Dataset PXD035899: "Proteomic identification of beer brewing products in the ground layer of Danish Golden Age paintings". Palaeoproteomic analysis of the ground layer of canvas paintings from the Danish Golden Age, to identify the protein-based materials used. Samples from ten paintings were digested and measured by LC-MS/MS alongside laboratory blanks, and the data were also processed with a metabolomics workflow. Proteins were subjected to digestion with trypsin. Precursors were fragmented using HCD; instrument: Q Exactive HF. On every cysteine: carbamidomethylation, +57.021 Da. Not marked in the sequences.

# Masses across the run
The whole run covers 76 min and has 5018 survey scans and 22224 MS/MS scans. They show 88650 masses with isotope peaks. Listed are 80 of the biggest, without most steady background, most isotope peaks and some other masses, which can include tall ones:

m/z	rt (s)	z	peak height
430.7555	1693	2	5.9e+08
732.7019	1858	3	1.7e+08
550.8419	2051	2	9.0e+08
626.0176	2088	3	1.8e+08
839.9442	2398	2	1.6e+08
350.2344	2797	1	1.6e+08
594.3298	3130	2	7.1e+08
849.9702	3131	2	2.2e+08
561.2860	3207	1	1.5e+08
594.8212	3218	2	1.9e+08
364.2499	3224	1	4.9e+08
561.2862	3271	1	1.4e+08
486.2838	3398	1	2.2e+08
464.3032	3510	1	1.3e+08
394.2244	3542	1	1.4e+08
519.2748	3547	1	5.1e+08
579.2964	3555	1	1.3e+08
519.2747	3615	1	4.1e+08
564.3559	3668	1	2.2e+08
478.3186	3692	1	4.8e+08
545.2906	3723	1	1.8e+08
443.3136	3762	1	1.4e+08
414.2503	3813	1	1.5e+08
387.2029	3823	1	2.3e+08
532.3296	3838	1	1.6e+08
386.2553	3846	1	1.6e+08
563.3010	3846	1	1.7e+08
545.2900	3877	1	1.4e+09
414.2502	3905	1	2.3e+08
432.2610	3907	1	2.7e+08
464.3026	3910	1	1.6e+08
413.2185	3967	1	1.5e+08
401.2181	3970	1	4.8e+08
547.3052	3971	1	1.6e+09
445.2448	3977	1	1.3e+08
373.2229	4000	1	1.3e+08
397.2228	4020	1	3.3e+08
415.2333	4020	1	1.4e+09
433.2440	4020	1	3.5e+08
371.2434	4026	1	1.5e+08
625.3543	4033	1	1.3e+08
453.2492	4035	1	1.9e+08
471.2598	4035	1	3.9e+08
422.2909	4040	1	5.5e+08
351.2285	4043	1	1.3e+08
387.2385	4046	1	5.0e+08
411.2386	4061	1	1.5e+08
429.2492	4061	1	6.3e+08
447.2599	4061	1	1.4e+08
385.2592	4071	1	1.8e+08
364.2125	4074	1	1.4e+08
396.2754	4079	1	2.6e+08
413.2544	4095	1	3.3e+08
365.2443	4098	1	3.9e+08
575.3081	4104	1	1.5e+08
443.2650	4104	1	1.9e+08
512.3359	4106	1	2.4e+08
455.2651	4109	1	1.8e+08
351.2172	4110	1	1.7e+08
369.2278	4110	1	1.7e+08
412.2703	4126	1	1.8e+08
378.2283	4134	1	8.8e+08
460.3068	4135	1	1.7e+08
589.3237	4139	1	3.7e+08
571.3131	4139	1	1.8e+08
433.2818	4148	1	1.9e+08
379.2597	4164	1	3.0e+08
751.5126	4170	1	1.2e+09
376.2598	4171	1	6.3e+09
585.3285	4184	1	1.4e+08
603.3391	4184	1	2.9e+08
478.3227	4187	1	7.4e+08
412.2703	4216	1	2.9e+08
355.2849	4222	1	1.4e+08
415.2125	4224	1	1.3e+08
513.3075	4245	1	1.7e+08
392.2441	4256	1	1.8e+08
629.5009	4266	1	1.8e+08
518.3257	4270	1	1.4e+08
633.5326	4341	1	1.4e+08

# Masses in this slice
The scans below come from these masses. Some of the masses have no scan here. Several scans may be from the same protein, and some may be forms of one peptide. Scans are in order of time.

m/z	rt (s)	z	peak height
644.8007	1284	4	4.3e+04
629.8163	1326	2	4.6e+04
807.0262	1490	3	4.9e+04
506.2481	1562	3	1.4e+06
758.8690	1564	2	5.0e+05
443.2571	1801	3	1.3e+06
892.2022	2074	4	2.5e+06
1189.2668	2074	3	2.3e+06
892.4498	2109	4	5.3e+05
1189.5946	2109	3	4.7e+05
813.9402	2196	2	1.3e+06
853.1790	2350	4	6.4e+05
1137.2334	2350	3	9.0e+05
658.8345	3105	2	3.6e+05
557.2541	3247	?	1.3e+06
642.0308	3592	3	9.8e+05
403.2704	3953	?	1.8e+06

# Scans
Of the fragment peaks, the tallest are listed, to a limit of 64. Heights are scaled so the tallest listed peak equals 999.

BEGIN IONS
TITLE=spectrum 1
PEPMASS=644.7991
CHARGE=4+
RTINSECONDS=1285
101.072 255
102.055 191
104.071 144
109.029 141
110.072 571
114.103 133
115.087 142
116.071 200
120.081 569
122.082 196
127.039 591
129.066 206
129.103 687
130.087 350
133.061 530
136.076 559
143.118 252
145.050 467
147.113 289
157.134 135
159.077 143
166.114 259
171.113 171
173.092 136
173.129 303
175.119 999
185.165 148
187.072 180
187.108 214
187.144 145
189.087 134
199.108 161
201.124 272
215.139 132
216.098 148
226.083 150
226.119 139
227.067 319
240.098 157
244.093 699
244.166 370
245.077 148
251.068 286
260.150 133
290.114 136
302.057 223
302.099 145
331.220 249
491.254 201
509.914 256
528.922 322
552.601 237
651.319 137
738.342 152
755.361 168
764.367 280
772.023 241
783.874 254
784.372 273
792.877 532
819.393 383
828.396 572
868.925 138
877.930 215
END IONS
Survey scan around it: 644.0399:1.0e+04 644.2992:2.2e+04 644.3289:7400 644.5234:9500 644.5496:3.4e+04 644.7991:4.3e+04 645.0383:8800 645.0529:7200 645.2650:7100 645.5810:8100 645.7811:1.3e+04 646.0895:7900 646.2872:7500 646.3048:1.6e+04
ID: DQQDEGFVAGPEQQEQERGDRR with an M+2 precursor (90%)
Marked peaks: imm(Q) = 101.072 | imm(E) = 102.055 | imm(F) = 120.081 | internal-AG = 129.066 | internal-VA-CO = 143.118 | internal-EG-CO = 159.077 | y2++ = 166.114 | internal-VA = 171.113 | y1+ = 175.119 | internal-EG = 187.072 | a2+ = 216.098 | b2-H2O+ = 226.083 | internal-AGP = 226.119 | b2-NH3+ = 227.067 | b2+ = 244.093 | internal-DE = 245.077 | internal-DEG = 302.099 | y2+ = 331.220 | y12+++ = 509.914 | y13+++ = 528.922 | y14+++ = 552.601 | y10++ = 651.319 | y12-H2O++ = 755.361 | y12++ = 764.367 | y13-H2O++ = 783.874 | y13-H2O++ isotope = 784.372 | y13++ = 792.877 | y14-H2O++ = 819.393 | y14++ = 828.396 | y15-H2O++ = 868.925 | y15++ = 877.930

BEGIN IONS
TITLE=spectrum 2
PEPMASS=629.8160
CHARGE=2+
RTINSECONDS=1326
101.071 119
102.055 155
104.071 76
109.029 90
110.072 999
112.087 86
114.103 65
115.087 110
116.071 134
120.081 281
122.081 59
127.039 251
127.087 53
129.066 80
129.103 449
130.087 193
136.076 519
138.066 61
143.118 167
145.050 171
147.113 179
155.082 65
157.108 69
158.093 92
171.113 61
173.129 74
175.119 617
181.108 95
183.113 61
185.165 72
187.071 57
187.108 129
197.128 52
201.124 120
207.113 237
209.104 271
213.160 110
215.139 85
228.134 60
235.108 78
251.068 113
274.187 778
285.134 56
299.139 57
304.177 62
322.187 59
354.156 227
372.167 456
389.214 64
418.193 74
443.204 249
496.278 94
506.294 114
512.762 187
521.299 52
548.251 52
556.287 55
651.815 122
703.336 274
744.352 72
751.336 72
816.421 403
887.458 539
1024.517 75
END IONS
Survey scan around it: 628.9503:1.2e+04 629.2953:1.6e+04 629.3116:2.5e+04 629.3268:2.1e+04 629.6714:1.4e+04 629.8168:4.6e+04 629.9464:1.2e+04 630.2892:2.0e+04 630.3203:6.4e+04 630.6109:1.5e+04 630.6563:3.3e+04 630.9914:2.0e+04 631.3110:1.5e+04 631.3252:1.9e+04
ID: SFHALANQ(+0.98)DVR (65%); or SFHALAN(+0.98)QDVR (30%)
Marked peaks under the best match: imm(H) = 110.072 | imm(R-NH3) = 112.087 | imm(F) = 120.081 | y1-H2O+ = 157.108 | y1-NH3+ = 158.093 | y1+ = 175.119 | internal-HA-CO = 181.108 | a2+ = 207.113 | internal-HA = 209.104 | b2+ = 235.108 | y2+ = 274.187 | internal-FH = 285.134 | internal-HAL = 322.187 | b3-H2O+ = 354.156 | b3+ = 372.167 | y3+ = 389.214 | b4+ = 443.204 | y9++ = 512.762 | b5+ = 556.287 | y6+ = 703.336 | y7+ = 816.421 | y8+ = 887.458 | y9+ = 1024.517

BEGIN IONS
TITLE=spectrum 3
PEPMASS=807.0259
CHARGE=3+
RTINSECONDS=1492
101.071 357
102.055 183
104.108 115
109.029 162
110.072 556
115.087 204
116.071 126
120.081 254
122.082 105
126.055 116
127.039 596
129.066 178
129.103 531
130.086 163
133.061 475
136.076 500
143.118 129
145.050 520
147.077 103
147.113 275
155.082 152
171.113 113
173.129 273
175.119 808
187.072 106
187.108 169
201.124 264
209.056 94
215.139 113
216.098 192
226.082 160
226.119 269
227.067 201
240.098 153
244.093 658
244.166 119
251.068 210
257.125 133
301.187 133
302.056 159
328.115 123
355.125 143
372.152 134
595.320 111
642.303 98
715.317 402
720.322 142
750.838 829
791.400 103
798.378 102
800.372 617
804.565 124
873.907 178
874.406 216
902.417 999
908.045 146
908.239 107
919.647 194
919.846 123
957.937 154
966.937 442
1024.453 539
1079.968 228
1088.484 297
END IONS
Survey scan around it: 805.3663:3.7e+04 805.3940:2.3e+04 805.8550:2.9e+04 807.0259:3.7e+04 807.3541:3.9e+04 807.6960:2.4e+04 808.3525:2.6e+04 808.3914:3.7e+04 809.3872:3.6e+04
ID: DQQDEGFVAGPEQQ(+0.98)EQERGDR (30%); or DQQDEGFVAGPEQQEQ(+0.98)ERGDR (30%); or DQQDEGFVAGPEQ(+0.98)QEQERGDR (25%); or other (15%)
Marked peaks under the best match: imm(Q) = 101.071 | imm(E) = 102.055 | imm(F) = 120.081 | internal-AG = 129.066 | internal-VA-CO = 143.118 | internal-GP = 155.082 | internal-VA = 171.113 | y1+ = 175.119 | internal-EG = 187.072 | a2+ = 216.098 | b2-H2O+ = 226.082 | internal-AGP = 226.119 | b2-NH3+ = 227.067 | b2+ = 244.093 | internal-QQ = 257.125 | b3-NH3+ = 355.125 | b3+ = 372.152 | y12++ = 715.317 | y13++ = 750.838 | y14++ = 800.372 | y15++ = 873.907 | y15++ isotope = 874.406 | y16++ = 902.417 | y17-H2O++ = 957.937 | y17++ = 966.937 | y18++ = 1024.453 | y19-NH3++ = 1079.968 | y19++ = 1088.484

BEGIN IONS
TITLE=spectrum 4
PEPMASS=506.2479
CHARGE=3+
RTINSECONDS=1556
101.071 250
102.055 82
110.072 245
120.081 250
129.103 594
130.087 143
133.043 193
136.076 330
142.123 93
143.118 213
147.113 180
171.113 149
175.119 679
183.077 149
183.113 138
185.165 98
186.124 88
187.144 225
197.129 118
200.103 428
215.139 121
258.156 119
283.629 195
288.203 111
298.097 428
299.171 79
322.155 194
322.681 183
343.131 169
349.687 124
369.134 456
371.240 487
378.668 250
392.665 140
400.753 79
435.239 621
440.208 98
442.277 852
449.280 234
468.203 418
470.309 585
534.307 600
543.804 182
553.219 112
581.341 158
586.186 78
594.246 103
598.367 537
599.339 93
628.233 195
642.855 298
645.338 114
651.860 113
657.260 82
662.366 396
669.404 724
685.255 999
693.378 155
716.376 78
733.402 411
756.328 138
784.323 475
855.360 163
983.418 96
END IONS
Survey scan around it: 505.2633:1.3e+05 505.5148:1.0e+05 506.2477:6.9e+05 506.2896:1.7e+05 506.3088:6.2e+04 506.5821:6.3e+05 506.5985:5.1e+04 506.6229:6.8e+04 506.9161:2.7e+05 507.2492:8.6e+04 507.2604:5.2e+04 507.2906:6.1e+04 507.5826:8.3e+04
ID: CHAVCGVAQVIM(+15.99)R (99%)
Marked peaks: imm(Q) = 101.071 | imm(H) = 110.072 | a1+ = 133.043 | internal-AV-CO = 143.118 | internal-AV = 171.113 | y1+ = 175.119 | internal-AQ = 200.103 | y2-CH4SO+ = 258.156 | b2+ = 298.097 | internal-VAQ = 299.171 | y2+ = 322.155 | b6++ = 343.131 | b3+ = 369.134 | y3-CH4SO+ = 371.240 | b7++ = 392.665 | y3+ = 435.239 | a4+ = 440.208 | b4+ = 468.203 | y4-CH4SO+ = 470.309 | y4+ = 534.307 | y5-CH4SO+ = 598.367 | b5+ = 628.233 | y5-NH3+ = 645.338 | a6+ = 657.260 | y5+ = 662.366 | y6-CH4SO+ = 669.404 | b6+ = 685.255 | y6-NH3+ = 716.376 | y6+ = 733.402 | a7+ = 756.328 | b7+ = 784.323 | b8+ = 855.360 | b9+ = 983.418

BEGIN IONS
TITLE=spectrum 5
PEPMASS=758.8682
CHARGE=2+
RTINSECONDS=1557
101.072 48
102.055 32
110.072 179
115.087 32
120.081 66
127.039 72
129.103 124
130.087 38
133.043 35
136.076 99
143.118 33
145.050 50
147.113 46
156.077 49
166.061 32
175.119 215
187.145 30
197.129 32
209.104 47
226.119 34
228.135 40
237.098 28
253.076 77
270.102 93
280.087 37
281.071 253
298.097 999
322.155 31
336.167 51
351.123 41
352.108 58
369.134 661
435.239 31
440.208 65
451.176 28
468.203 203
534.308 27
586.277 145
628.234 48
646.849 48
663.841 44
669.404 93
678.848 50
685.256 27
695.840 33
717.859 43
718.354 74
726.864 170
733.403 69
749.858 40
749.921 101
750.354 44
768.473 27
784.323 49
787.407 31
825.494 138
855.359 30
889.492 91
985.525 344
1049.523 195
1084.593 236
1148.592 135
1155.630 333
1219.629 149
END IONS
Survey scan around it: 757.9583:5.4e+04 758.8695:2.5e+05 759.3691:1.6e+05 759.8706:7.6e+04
The same neutral mass as scan 4, in a different charge state and at about the same time. The peaks in common include scan 4's b6+, b7+, b8+, y1+, y2+, y3+, y4+ and y6+.
ID: CHAVCGVAQVIM(+15.99)R (99%)
Marked peaks: imm(Q) = 101.072 | imm(H) = 110.072 | a1+ = 133.043 | y1+ = 175.119 | internal-HA = 209.104 | internal-QV = 228.135 | a2+ = 270.102 | b2-H2O+ = 280.087 | b2+ = 298.097 | y2+ = 322.155 | b3-H2O+ = 351.123 | b3+ = 369.134 | y3+ = 435.239 | a4+ = 440.208 | b4+ = 468.203 | y4+ = 534.308 | b5+ = 628.234 | y12-CH4SO++ = 646.849 | y6-CH4SO+ = 669.404 | y12++ = 678.848 | b6+ = 685.256 | p-CH4SO++ = 726.864 | y6+ = 733.403 | p-H2O++ = 749.858 | p-NH3++ = 750.354 | y7-CH4SO+ = 768.473 | b7+ = 784.323 | y8-CH4SO+ = 825.494 | b8+ = 855.359 | y8+ = 889.492 | y9-CH4SO+ = 985.525 | y9+ = 1049.523 | y10-CH4SO+ = 1084.593 | y10+ = 1148.592 | y11-CH4SO+ = 1155.630 | y11+ = 1219.629

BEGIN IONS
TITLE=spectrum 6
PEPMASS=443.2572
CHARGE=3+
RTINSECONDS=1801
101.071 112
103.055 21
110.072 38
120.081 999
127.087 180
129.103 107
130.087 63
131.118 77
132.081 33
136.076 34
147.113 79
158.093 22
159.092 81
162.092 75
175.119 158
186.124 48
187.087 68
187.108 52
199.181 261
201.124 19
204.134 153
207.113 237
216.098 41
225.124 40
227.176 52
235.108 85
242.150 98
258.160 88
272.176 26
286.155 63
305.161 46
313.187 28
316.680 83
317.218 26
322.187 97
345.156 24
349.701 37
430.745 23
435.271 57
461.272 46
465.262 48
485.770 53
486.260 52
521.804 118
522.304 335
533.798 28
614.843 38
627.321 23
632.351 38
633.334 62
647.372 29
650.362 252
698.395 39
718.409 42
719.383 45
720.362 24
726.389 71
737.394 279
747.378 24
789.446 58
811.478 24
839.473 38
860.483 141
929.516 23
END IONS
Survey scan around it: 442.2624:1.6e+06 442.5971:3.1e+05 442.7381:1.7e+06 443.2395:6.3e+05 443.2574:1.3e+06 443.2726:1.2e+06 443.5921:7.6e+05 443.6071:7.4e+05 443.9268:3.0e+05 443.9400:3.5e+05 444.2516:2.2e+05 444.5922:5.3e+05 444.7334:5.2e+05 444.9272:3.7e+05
ID: VWLAGRN(+0.98)NVIGK (50%); or VWLAGRNN(+0.98)VIGK (35%); or other (15%)
Marked peaks under the best match: y1-H2O+ = 129.103 | y1-NH3+ = 130.087 | y1+ = 147.113 | imm(W) = 159.092 | y2-H2O+ = 186.124 | y2-NH3+ = 187.108 | y2+ = 204.134 | a2+ = 258.160 | b2+ = 286.155 | y3+ = 317.218 | y9++ = 465.262 | y10++ = 521.804 | y11++ = 614.843 | y9+ = 929.516

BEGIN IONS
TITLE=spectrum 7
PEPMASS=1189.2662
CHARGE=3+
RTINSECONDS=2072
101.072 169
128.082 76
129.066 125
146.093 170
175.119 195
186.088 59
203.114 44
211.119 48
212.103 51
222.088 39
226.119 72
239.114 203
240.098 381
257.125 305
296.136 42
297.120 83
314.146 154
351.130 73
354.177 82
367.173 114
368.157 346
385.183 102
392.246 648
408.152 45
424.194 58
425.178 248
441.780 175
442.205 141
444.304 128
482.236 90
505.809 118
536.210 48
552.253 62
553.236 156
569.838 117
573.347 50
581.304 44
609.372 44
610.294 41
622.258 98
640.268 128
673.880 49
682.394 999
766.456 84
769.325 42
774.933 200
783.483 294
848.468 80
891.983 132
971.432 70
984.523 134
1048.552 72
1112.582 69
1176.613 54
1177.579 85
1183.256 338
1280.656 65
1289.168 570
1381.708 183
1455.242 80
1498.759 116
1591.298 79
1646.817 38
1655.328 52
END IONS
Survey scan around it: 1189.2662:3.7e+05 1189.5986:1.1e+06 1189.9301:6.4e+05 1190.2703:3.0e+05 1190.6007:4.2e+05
ID: QQQGQSFGQPQQQQGQSFGQPQQQVPIEIRR (99%)
Marked peaks: a1+ = 101.072 | y1+ = 175.119 | internal-QG = 186.088 | internal-QP = 226.119 | b2-H2O+ = 239.114 | b2-NH3+ = 240.098 | b2+ = 257.125 | internal-QQG = 314.146 | internal-QPQ = 354.177 | b3-H2O+ = 367.173 | b3-NH3+ = 368.157 | b3+ = 385.183 | y6++ = 392.246 | b4-H2O+ = 424.194 | b4-NH3+ = 425.178 | y7++ = 441.780 | b4+ = 442.205 | y3+ = 444.304 | internal-QPQQ = 482.236 | y8++ = 505.809 | b5-H2O+ = 552.253 | b5-NH3+ = 553.236 | y9++ = 569.838 | y4+ = 573.347 | internal-PQQQV = 581.304 | internal-PIEIR = 609.372 | internal-PQQQQ = 610.294 | b6-NH3+ = 640.268 | y11-NH3++ = 673.880 | y11++ = 682.394 | y6-NH3+ = 766.456 | y13++ = 774.933 | y6+ = 783.483 | y14++ = 848.468 | y15++ = 891.983 | b9-H2O+ = 971.432 | y17++ = 984.523 | y18++ = 1048.552 | y19++ = 1112.582 | y20++ = 1176.613 | p-H2O+++ = 1183.256 | y22-NH3++ = 1280.656 | y22++ = 1289.168 | y24++ = 1381.708 | y25++ = 1455.242 | y26++ = 1498.759 | y28++ = 1591.298 | y29-NH3++ = 1646.817 | y29++ = 1655.328

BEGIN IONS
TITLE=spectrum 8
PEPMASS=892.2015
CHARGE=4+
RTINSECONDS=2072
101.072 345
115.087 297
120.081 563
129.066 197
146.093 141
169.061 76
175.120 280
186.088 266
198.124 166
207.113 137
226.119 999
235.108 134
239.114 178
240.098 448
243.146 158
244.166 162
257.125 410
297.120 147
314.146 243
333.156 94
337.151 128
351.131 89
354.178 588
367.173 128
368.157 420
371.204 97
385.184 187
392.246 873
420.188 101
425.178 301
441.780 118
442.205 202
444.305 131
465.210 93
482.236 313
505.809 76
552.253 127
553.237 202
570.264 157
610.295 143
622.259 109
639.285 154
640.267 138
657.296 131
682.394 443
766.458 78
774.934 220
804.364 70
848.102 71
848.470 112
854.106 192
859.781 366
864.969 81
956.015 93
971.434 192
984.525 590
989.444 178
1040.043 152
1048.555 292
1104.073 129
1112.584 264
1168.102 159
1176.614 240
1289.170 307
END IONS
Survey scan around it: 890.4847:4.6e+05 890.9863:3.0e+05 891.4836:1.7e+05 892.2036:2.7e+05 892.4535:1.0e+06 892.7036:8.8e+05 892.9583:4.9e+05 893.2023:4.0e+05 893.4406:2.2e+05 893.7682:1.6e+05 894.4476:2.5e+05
Same neutral mass as scan 7, in a different charge state and at about the same time. The peaks in common include scan 7's y11++, y13++, y14++, y17++, y18++, y19++, y20++ and y22++.
ID: QQQGQSFGQPQQQQGQSFGQPQQQVPIEIRR (99%)
Marked peaks: a1+ = 101.072 | imm(F) = 120.081 | y1+ = 175.120 | internal-QG = 186.088 | internal-QP-CO = 198.124 | internal-SF-CO = 207.113 | internal-QP = 226.119 | internal-SF = 235.108 | b2-H2O+ = 239.114 | b2-NH3+ = 240.098 | b2+ = 257.125 | internal-QQG = 314.146 | internal-FGQ = 333.156 | internal-QPQ = 354.178 | b3-H2O+ = 367.173 | b3-NH3+ = 368.157 | b3+ = 385.184 | y6++ = 392.246 | internal-GQSF = 420.188 | b4-NH3+ = 425.178 | y7++ = 441.780 | b4+ = 442.205 | y3+ = 444.305 | internal-QPQQ = 482.236 | y8++ = 505.809 | b5-H2O+ = 552.253 | b5-NH3+ = 553.237 | b5+ = 570.264 | internal-PQQQQ = 610.295 | b6-H2O+ = 639.285 | b6-NH3+ = 640.267 | b6+ = 657.296 | y11++ = 682.394 | y6-NH3+ = 766.458 | y13++ = 774.934 | b7+ = 804.364 | y14++ = 848.470 | y22+++ = 859.781 | y16++ = 956.015 | b9-H2O+ = 971.434 | y17++ = 984.525 | b9+ = 989.444 | y18-NH3++ = 1040.043 | y18++ = 1048.555 | y19-NH3++ = 1104.073 | y19++ = 1112.584 | y20-NH3++ = 1168.102 | y20++ = 1176.614 | y22++ = 1289.170

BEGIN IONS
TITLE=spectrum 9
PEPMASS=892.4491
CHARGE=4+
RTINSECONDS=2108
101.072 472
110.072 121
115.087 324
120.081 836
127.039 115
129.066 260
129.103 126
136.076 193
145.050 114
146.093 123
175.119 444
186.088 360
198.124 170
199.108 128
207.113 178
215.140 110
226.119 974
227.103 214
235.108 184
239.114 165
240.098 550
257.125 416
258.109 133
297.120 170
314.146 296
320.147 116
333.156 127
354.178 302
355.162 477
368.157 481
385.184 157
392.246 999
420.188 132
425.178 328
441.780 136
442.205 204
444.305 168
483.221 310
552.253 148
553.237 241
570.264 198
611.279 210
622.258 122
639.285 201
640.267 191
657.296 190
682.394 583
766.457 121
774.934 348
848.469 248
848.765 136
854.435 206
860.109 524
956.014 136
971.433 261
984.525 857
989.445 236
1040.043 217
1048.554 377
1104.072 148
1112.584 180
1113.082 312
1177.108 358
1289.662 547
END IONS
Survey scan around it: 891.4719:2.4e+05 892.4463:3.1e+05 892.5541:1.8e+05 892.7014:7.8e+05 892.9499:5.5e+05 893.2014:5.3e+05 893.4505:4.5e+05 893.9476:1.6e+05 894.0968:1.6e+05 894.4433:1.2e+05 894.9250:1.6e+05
Relative to scan 8, this peptide measures about 0.99 Da heavier. The peaks in common include scan 8's y7++, y11++, y13++, y14++, y16++, y17++, y18++ and y19++. Shifted by that mass, divided by the ion's charge: that scan's y20++ to 1177.108, y22++ to 1289.662, y22+++ to 860.109.
ID: QQQGQSFGQPQQ(+0.98)QQGQSFGQPQQQVPIEIRR (65%); or QQQGQSFGQPQQQ(+0.98)QGQSFGQPQQQVPIEIRR (25%); or QQQGQSFGQPQ(+0.98)QQQGQSFGQPQQQVPIEIRR (5%)
Marked peaks under the best match: a1+ = 101.072 | imm(F) = 120.081 | y1+ = 175.119 | internal-QG = 186.088 | internal-QP-CO = 198.124 | internal-SF-CO = 207.113 | internal-QP = 226.119 | internal-SF = 235.108 | b2-H2O+ = 239.114 | b2-NH3+ = 240.098 | b2+ = 257.125 | internal-QQ(+0.98) = 258.109 | internal-QQG = 314.146 | internal-FGQ = 333.156 | internal-QPQ = 354.178 | internal-PQQ(+0.98) = 355.162 | b3-NH3+ = 368.157 | b3+ = 385.184 | y6++ = 392.246 | internal-GQSF = 420.188 | b4-NH3+ = 425.178 | y7++ = 441.780 | b4+ = 442.205 | y3+ = 444.305 | internal-QPQQ(+0.98) = 483.221 | b5-H2O+ = 552.253 | b5-NH3+ = 553.237 | b5+ = 570.264 | internal-PQQ(+0.98)QQ = 611.279 | b6-H2O+ = 639.285 | b6-NH3+ = 640.267 | b6+ = 657.296 | y11++ = 682.394 | y6-NH3+ = 766.457 | y13++ = 774.934 | y14++ = 848.469 | y22+++ = 860.109 | y16++ = 956.014 | b9-H2O+ = 971.433 | y17++ = 984.525 | b9+ = 989.445 | y18-NH3++ = 1040.043 | y18++ = 1048.554 | y19-NH3++ = 1104.072 | y19++ = 1112.584 | y19++ isotope = 1113.082 | y20++ = 1177.108 | y22++ = 1289.662

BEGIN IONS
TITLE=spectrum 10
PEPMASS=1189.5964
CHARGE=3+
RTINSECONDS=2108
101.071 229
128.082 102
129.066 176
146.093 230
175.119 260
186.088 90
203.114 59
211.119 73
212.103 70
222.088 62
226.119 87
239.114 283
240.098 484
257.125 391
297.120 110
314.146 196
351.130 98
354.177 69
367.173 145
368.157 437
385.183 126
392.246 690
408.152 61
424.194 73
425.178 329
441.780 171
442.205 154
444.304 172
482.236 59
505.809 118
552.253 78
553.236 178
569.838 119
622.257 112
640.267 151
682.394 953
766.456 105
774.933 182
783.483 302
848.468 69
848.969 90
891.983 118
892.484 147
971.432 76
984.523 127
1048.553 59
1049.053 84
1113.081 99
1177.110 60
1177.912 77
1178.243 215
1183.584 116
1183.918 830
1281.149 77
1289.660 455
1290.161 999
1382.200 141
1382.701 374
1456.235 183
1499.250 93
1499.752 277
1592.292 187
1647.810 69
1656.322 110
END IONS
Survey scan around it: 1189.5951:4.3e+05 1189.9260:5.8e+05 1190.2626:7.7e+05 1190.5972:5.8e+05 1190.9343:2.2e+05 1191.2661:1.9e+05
Compared with scan 8, this peptide measures about 0.99 Da heavier. The peaks in common include that scan's y6++, y7++, y8++, y11++, y13++, y14++, y17++ and y18++. Moved by the same mass, divided by the ion's charge: scan 8's y19++ to 1113.081, y20++ to 1177.110, y22++ to 1289.660.
ID: QQQGQSFGQPQQQ(+0.98)QGQSFGQPQQQVPIEIRR (60%); or QQQGQSFGQPQQQQ(+0.98)GQSFGQPQQQVPIEIRR (25%); or QQQGQSFGQPQQ(+0.98)QQGQSFGQPQQQVPIEIRR (10%)
Marked peaks under the best match: a1+ = 101.071 | y1+ = 175.119 | internal-QG = 186.088 | internal-QP = 226.119 | b2-H2O+ = 239.114 | b2-NH3+ = 240.098 | b2+ = 257.125 | internal-QQG = 314.146 | internal-QPQ = 354.177 | b3-H2O+ = 367.173 | b3-NH3+ = 368.157 | b3+ = 385.183 | y6++ = 392.246 | b4-H2O+ = 424.194 | b4-NH3+ = 425.178 | y7++ = 441.780 | b4+ = 442.205 | y3+ = 444.304 | internal-QPQQ = 482.236 | y8++ = 505.809 | b5-H2O+ = 552.253 | b5-NH3+ = 553.236 | y9++ = 569.838 | b6-NH3+ = 640.267 | y11++ = 682.394 | y6-NH3+ = 766.456 | y13++ = 774.933 | y6+ = 783.483 | y14++ = 848.468 | y14++ isotope = 848.969 | y15++ = 891.983 | y15++ isotope = 892.484 | b9-H2O+ = 971.432 | y17++ = 984.523 | y18++ = 1048.553 | y18++ isotope = 1049.053 | y19++ = 1113.081 | y20++ = 1177.110 | p-H2O+++ = 1183.584 | p-NH3+++ = 1183.918 | y22-NH3++ = 1281.149 | y22++ = 1289.660 | y22++ isotope = 1290.161 | y24++ = 1382.200 | y24++ isotope = 1382.701 | y26++ = 1499.250 | y26++ isotope = 1499.752

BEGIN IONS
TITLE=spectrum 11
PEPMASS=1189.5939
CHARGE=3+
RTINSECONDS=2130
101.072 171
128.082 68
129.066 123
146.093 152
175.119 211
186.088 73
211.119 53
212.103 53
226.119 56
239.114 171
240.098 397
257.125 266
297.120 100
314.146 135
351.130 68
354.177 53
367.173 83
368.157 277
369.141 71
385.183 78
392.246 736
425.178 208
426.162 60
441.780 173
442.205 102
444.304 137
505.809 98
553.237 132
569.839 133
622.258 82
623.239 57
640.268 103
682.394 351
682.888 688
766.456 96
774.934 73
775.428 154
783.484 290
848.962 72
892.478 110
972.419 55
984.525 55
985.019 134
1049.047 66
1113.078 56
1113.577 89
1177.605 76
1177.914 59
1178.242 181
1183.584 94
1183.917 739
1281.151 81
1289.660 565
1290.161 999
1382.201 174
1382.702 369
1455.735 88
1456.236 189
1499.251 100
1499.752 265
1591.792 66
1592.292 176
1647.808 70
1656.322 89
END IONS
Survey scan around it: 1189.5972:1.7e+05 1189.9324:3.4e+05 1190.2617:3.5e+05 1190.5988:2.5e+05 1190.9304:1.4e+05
ID: QQQGQSFGQPQQQQGQSFGQ(+0.98)PQQQVPIEIRR (45%); or QQQGQSFGQPQQQQGQSFGQPQ(+0.98)QQVPIEIRR (35%); or QQQGQSFGQPQQQQGQSFGQPQQ(+0.98)QVPIEIRR (10%)
Marked peaks under the best match: a1+ = 101.072 | y1+ = 175.119 | internal-QG = 186.088 | internal-QP = 226.119 | b2-H2O+ = 239.114 | b2-NH3+ = 240.098 | b2+ = 257.125 | internal-QQG = 314.146 | internal-QPQ = 354.177 | b3-H2O+ = 367.173 | b3-NH3+ = 368.157 | b3+ = 385.183 | y6++ = 392.246 | b4-NH3+ = 425.178 | y7++ = 441.780 | b4+ = 442.205 | y3+ = 444.304 | y8++ = 505.809 | b5-NH3+ = 553.237 | y9++ = 569.839 | b6-NH3+ = 640.268 | y11++ = 682.394 | y6-NH3+ = 766.456 | y13++ = 775.428 | y6+ = 783.484 | y14++ = 848.962 | y15++ = 892.478 | b9-NH3+ = 972.419 | y17++ = 985.019 | y18++ = 1049.047 | y19++ = 1113.078 | y19++ isotope = 1113.577 | p-H2O+++ = 1183.584 | p-NH3+++ = 1183.917 | y22-NH3++ = 1281.151 | y22++ = 1289.660 | y22++ isotope = 1290.161 | y24++ = 1382.201 | y24++ isotope = 1382.702 | y25++ = 1455.735 | y25++ isotope = 1456.236 | y26++ = 1499.251 | y26++ isotope = 1499.752 | y28++ = 1591.792 | y28++ isotope = 1592.292

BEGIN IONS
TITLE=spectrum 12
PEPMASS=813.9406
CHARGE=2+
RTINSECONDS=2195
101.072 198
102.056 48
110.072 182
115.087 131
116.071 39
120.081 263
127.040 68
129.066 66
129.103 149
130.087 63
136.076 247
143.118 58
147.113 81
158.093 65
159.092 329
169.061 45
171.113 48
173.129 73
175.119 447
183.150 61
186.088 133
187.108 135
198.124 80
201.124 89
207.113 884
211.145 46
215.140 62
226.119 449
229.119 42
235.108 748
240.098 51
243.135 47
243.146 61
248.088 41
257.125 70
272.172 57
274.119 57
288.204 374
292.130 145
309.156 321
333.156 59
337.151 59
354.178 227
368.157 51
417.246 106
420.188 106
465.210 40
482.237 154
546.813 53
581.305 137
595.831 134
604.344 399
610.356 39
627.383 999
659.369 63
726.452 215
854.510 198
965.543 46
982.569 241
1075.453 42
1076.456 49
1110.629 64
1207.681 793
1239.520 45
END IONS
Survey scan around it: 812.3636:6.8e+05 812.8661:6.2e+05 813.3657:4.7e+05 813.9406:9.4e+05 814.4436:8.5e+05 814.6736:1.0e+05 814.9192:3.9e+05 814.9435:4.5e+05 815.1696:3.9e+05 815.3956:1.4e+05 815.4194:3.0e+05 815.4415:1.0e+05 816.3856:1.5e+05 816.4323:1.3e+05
ID: SFGQPQQQVPIEIR (99%)
Marked peaks: imm(Q) = 101.072 | imm(E) = 102.056 | imm(F) = 120.081 | y1-NH3+ = 158.093 | y1+ = 175.119 | internal-PI-CO = 183.150 | internal-GQ = 186.088 | internal-QP-CO = 198.124 | a2+ = 207.113 | internal-PI = 211.145 | internal-IE-CO = 215.140 | internal-QP = 226.119 | b2+ = 235.108 | internal-IE = 243.135 | internal-QQ = 257.125 | b3-H2O+ = 274.119 | y2+ = 288.204 | b3+ = 292.130 | internal-FGQ = 333.156 | internal-QPQ = 354.178 | y3+ = 417.246 | b4+ = 420.188 | internal-QPQQ = 482.237 | y9-H2O++ = 546.813 | internal-PQQQV = 581.305 | y10-NH3++ = 595.831 | y10++ = 604.344 | y5-NH3+ = 610.356 | y5+ = 627.383 | y11-H2O++ = 659.369 | y6+ = 726.452 | y7+ = 854.510 | y8-NH3+ = 965.543 | y8+ = 982.569 | y9+ = 1110.629 | y10+ = 1207.681

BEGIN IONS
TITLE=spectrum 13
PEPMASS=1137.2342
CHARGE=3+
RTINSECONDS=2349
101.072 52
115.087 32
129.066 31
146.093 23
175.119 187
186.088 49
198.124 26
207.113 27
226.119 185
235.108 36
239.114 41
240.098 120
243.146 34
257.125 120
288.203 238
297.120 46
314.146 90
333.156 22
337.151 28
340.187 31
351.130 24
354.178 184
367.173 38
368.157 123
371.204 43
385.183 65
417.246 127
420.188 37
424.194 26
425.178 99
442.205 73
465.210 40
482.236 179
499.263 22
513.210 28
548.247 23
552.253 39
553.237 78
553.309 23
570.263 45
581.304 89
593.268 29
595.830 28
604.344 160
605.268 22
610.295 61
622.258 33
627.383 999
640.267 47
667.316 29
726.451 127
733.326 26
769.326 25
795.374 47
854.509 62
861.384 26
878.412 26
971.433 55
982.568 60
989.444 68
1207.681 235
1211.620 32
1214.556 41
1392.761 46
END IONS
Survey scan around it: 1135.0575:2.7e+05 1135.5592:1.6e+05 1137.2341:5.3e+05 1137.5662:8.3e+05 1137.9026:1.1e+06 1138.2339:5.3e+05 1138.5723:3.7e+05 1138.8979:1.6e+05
Relative to scan 7, the neutral mass is about 156.10 Da lighter. Recurring here: that scan's b2+, b3+, b4+ and y1+. Shifted by that mass, divided by the ion's charge: that scan's y3+ to 288.203 (y2+ here), y4+ to 417.246 (y3+ here), y6+ to 627.383 (y5+ here), y11++ to 604.344 (y10++ here).
ID: QQQGQSFGQPQQQQGQSFGQPQQQVPIEIR (99%)
Marked peaks: a1+ = 101.072 | y1+ = 175.119 | internal-QG = 186.088 | internal-QP-CO = 198.124 | internal-SF-CO = 207.113 | internal-QP = 226.119 | internal-SF = 235.108 | b2-H2O+ = 239.114 | b2-NH3+ = 240.098 | b2+ = 257.125 | y2+ = 288.203 | internal-QQG = 314.146 | internal-FGQ = 333.156 | internal-PIE = 340.187 | internal-QPQ = 354.178 | b3-H2O+ = 367.173 | b3-NH3+ = 368.157 | b3+ = 385.183 | y3+ = 417.246 | internal-GQSF = 420.188 | b4-H2O+ = 424.194 | b4-NH3+ = 425.178 | b4+ = 442.205 | internal-QPQQ = 482.236 | b5-H2O+ = 552.253 | b5-NH3+ = 553.237 | b5+ = 570.263 | internal-PQQQV = 581.304 | y10-NH3++ = 595.830 | y10++ = 604.344 | internal-PQQQQ = 610.295 | y5+ = 627.383 | b6-NH3+ = 640.267 | internal-PQQQQG = 667.316 | y6+ = 726.451 | y7+ = 854.509 | b8+ = 861.384 | b9-H2O+ = 971.433 | y8+ = 982.568 | b9+ = 989.444 | y10+ = 1207.681 | b11+ = 1214.556 | y12+ = 1392.761

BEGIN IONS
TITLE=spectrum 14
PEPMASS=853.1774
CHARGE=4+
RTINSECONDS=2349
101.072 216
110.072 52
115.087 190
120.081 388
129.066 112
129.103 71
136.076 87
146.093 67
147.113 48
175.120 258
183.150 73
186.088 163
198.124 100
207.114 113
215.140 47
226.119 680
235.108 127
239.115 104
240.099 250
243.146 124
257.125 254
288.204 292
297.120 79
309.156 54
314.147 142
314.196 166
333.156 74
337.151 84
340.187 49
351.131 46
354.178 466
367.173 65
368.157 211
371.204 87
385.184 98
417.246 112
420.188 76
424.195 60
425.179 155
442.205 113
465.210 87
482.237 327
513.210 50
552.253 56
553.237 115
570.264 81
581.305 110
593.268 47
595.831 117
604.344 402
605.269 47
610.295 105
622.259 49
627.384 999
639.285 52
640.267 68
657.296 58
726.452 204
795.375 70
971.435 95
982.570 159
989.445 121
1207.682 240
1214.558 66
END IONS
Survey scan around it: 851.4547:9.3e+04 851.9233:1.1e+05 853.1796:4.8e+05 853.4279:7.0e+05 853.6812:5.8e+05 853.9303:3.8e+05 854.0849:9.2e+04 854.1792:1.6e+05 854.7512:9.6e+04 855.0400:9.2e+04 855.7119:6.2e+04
The same neutral mass as scan 13, at another charge and at about the same time. Shared peaks include scan 13's y1+, y2+, y3+, y5+, y6+, y8+, y10+ and y10++.
ID: QQQGQSFGQPQQQQGQSFGQPQQQVPIEIR (90%)
Marked peaks: a1+ = 101.072 | imm(F) = 120.081 | y1+ = 175.120 | internal-QG = 186.088 | internal-QP-CO = 198.124 | internal-SF-CO = 207.114 | internal-QP = 226.119 | internal-SF = 235.108 | b2-H2O+ = 239.115 | b2-NH3+ = 240.099 | b2+ = 257.125 | y2+ = 288.204 | internal-QQG = 314.147 | y5++ = 314.196 | internal-FGQ = 333.156 | internal-PIE = 340.187 | internal-QPQ = 354.178 | b3-H2O+ = 367.173 | b3-NH3+ = 368.157 | b3+ = 385.184 | y3+ = 417.246 | internal-GQSF = 420.188 | b4-H2O+ = 424.195 | b4-NH3+ = 425.179 | b4+ = 442.205 | internal-QPQQ = 482.237 | b5-H2O+ = 552.253 | b5-NH3+ = 553.237 | b5+ = 570.264 | internal-PQQQV = 581.305 | y10-NH3++ = 595.831 | y10++ = 604.344 | internal-PQQQQ = 610.295 | y5+ = 627.384 | b6-H2O+ = 639.285 | b6-NH3+ = 640.267 | b6+ = 657.296 | y6+ = 726.452 | b9-H2O+ = 971.435 | y8+ = 982.570 | b9+ = 989.445 | y10+ = 1207.682 | b11+ = 1214.558

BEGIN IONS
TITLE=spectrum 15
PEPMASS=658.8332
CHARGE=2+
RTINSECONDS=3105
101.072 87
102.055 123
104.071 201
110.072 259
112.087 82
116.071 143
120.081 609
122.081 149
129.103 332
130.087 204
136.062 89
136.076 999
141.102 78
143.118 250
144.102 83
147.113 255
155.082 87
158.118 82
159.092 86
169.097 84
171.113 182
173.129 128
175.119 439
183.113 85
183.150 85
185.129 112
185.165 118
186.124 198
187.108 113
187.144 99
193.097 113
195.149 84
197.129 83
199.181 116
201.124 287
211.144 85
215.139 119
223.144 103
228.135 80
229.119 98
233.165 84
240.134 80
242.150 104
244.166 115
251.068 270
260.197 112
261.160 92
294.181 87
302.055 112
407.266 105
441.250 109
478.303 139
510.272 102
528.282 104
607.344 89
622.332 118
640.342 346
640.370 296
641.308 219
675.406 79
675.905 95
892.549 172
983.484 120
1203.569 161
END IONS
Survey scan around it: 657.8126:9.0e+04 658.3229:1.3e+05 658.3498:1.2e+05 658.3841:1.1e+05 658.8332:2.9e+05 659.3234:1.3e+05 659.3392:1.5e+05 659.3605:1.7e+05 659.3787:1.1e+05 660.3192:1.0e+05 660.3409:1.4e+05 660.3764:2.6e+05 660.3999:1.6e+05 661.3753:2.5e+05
ID: IGYDNFEAFLK (99%)
Marked peaks: imm(E) = 102.055 | imm(F) = 120.081 | y1-H2O+ = 129.103 | y1-NH3+ = 130.087 | imm(Y) = 136.076 | a2+ = 143.118 | y1+ = 147.113 | b2+ = 171.113 | y2+ = 260.197 | y3+ = 407.266 | y4+ = 478.303 | y5+ = 607.344 | y8+ = 983.484 | y10+ = 1203.569

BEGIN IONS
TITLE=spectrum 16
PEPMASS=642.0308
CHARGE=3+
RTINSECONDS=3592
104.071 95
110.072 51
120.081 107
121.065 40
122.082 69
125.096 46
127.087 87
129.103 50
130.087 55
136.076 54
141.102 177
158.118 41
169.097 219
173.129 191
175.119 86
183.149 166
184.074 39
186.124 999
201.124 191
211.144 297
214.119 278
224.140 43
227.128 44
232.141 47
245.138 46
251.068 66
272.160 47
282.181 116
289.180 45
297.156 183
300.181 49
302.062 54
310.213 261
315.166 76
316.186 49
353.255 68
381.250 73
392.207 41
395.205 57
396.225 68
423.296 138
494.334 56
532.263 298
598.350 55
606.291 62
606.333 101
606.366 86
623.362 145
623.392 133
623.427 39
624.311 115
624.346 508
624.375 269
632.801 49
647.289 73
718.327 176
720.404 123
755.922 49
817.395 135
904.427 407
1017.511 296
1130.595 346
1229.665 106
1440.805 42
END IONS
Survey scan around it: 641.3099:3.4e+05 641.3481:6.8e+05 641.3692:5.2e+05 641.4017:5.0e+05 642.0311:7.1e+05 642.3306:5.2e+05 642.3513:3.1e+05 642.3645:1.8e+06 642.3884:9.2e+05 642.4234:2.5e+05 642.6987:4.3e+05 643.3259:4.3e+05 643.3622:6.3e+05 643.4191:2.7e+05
ID: QVSVAPLVLLSVADHYGR (99%)
Marked peaks: imm(H) = 110.072 | imm(Y) = 136.076 | y1+ = 175.119 | y2+ = 232.141 | internal-APL = 282.181 | b3-H2O+ = 297.156 | internal-PLV = 310.213 | b3+ = 315.166 | internal-VAPL = 381.250 | y3+ = 395.205 | b4-H2O+ = 396.225 | internal-PLVL = 423.296 | y4+ = 532.263 | y11-H2O++ = 606.333 | y5+ = 647.289 | y6+ = 718.327 | y13++ = 720.404 | y14++ = 755.922 | y7+ = 817.395 | y8+ = 904.427 | y9+ = 1017.511 | y10+ = 1130.595 | y11+ = 1229.665

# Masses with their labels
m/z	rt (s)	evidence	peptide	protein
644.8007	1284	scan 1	DQQDEGFVAGPEQQEQERGDRR with an M+2 precursor	a variant or close relative of Globulin-3A (I6QQ39)
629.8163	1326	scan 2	SFHALANQ(+0.98)DVR (site uncertain)	a variant or close relative of Globulin-3A (I6QQ39)
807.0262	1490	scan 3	DQQDEGFVAGPEQQ(+0.98)EQERGDR (site uncertain)	a variant or close relative of Globulin-3A (I6QQ39)
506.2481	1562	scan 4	CHAVCGVAQVIM(+15.99)R	Bifunctional inhibitor/plant lipid transfer protein/seed storage helical domain-containing protein (A0A9R1N9T4)
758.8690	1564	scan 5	CHAVCGVAQVIM(+15.99)R	Bifunctional inhibitor/plant lipid transfer protein/seed storage helical domain-containing protein (A0A9R1N9T4)
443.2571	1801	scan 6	VWLAGRN(+0.98)NVIGK (site uncertain)	a variant or close relative of Globulin-3A (I6QQ39)
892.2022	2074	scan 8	QQQGQSFGQPQQQQGQSFGQPQQQVPIEIRR	Bifunctional inhibitor/plant lipid transfer protein/seed storage helical domain-containing protein (A0A9R1N9T4)
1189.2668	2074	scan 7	QQQGQSFGQPQQQQGQSFGQPQQQVPIEIRR	Bifunctional inhibitor/plant lipid transfer protein/seed storage helical domain-containing protein (A0A9R1N9T4)
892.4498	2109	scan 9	QQQGQSFGQPQQ(+0.98)QQGQSFGQPQQQVPIEIRR (site uncertain)	Bifunctional inhibitor/plant lipid transfer protein/seed storage helical domain-containing protein (A0A9R1N9T4)
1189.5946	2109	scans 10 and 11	QQQGQSFGQPQQQ(+0.98)QGQSFGQPQQQVPIEIRR (site uncertain)	Bifunctional inhibitor/plant lipid transfer protein/seed storage helical domain-containing protein (A0A9R1N9T4)
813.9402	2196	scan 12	SFGQPQQQVPIEIR	Bifunctional inhibitor/plant lipid transfer protein/seed storage helical domain-containing protein (A0A9R1N9T4)
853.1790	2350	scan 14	QQQGQSFGQPQQQQGQSFGQPQQQVPIEIR	Bifunctional inhibitor/plant lipid transfer protein/seed storage helical domain-containing protein (A0A9R1N9T4)
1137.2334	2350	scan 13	QQQGQSFGQPQQQQGQSFGQPQQQVPIEIR	Bifunctional inhibitor/plant lipid transfer protein/seed storage helical domain-containing protein (A0A9R1N9T4)
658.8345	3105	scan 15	IGYDNFEAFLK	PGI1
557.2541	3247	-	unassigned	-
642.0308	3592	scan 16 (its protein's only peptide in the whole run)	QVSVAPLVLLSVADHYGR	Predicted protein (F2DRP7) (rests on one peptide)
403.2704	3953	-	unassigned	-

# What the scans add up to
- Scans 1, 2, 3 and 6: 4 peptides of Globulin-3A (LOC101290596, I6QQ39, Triticum aestivum) or of its close relatives.
- Scans 4, 5, 7, 8, 9, 10, 11, 12, 13 and 14: 4 peptides of Bifunctional inhibitor/plant lipid transfer protein/seed storage helical domain-containing protein (CFC21_106668, A0A9R1N9T4, Triticum aestivum). These scans cover residues 86-129 of its 173 residues.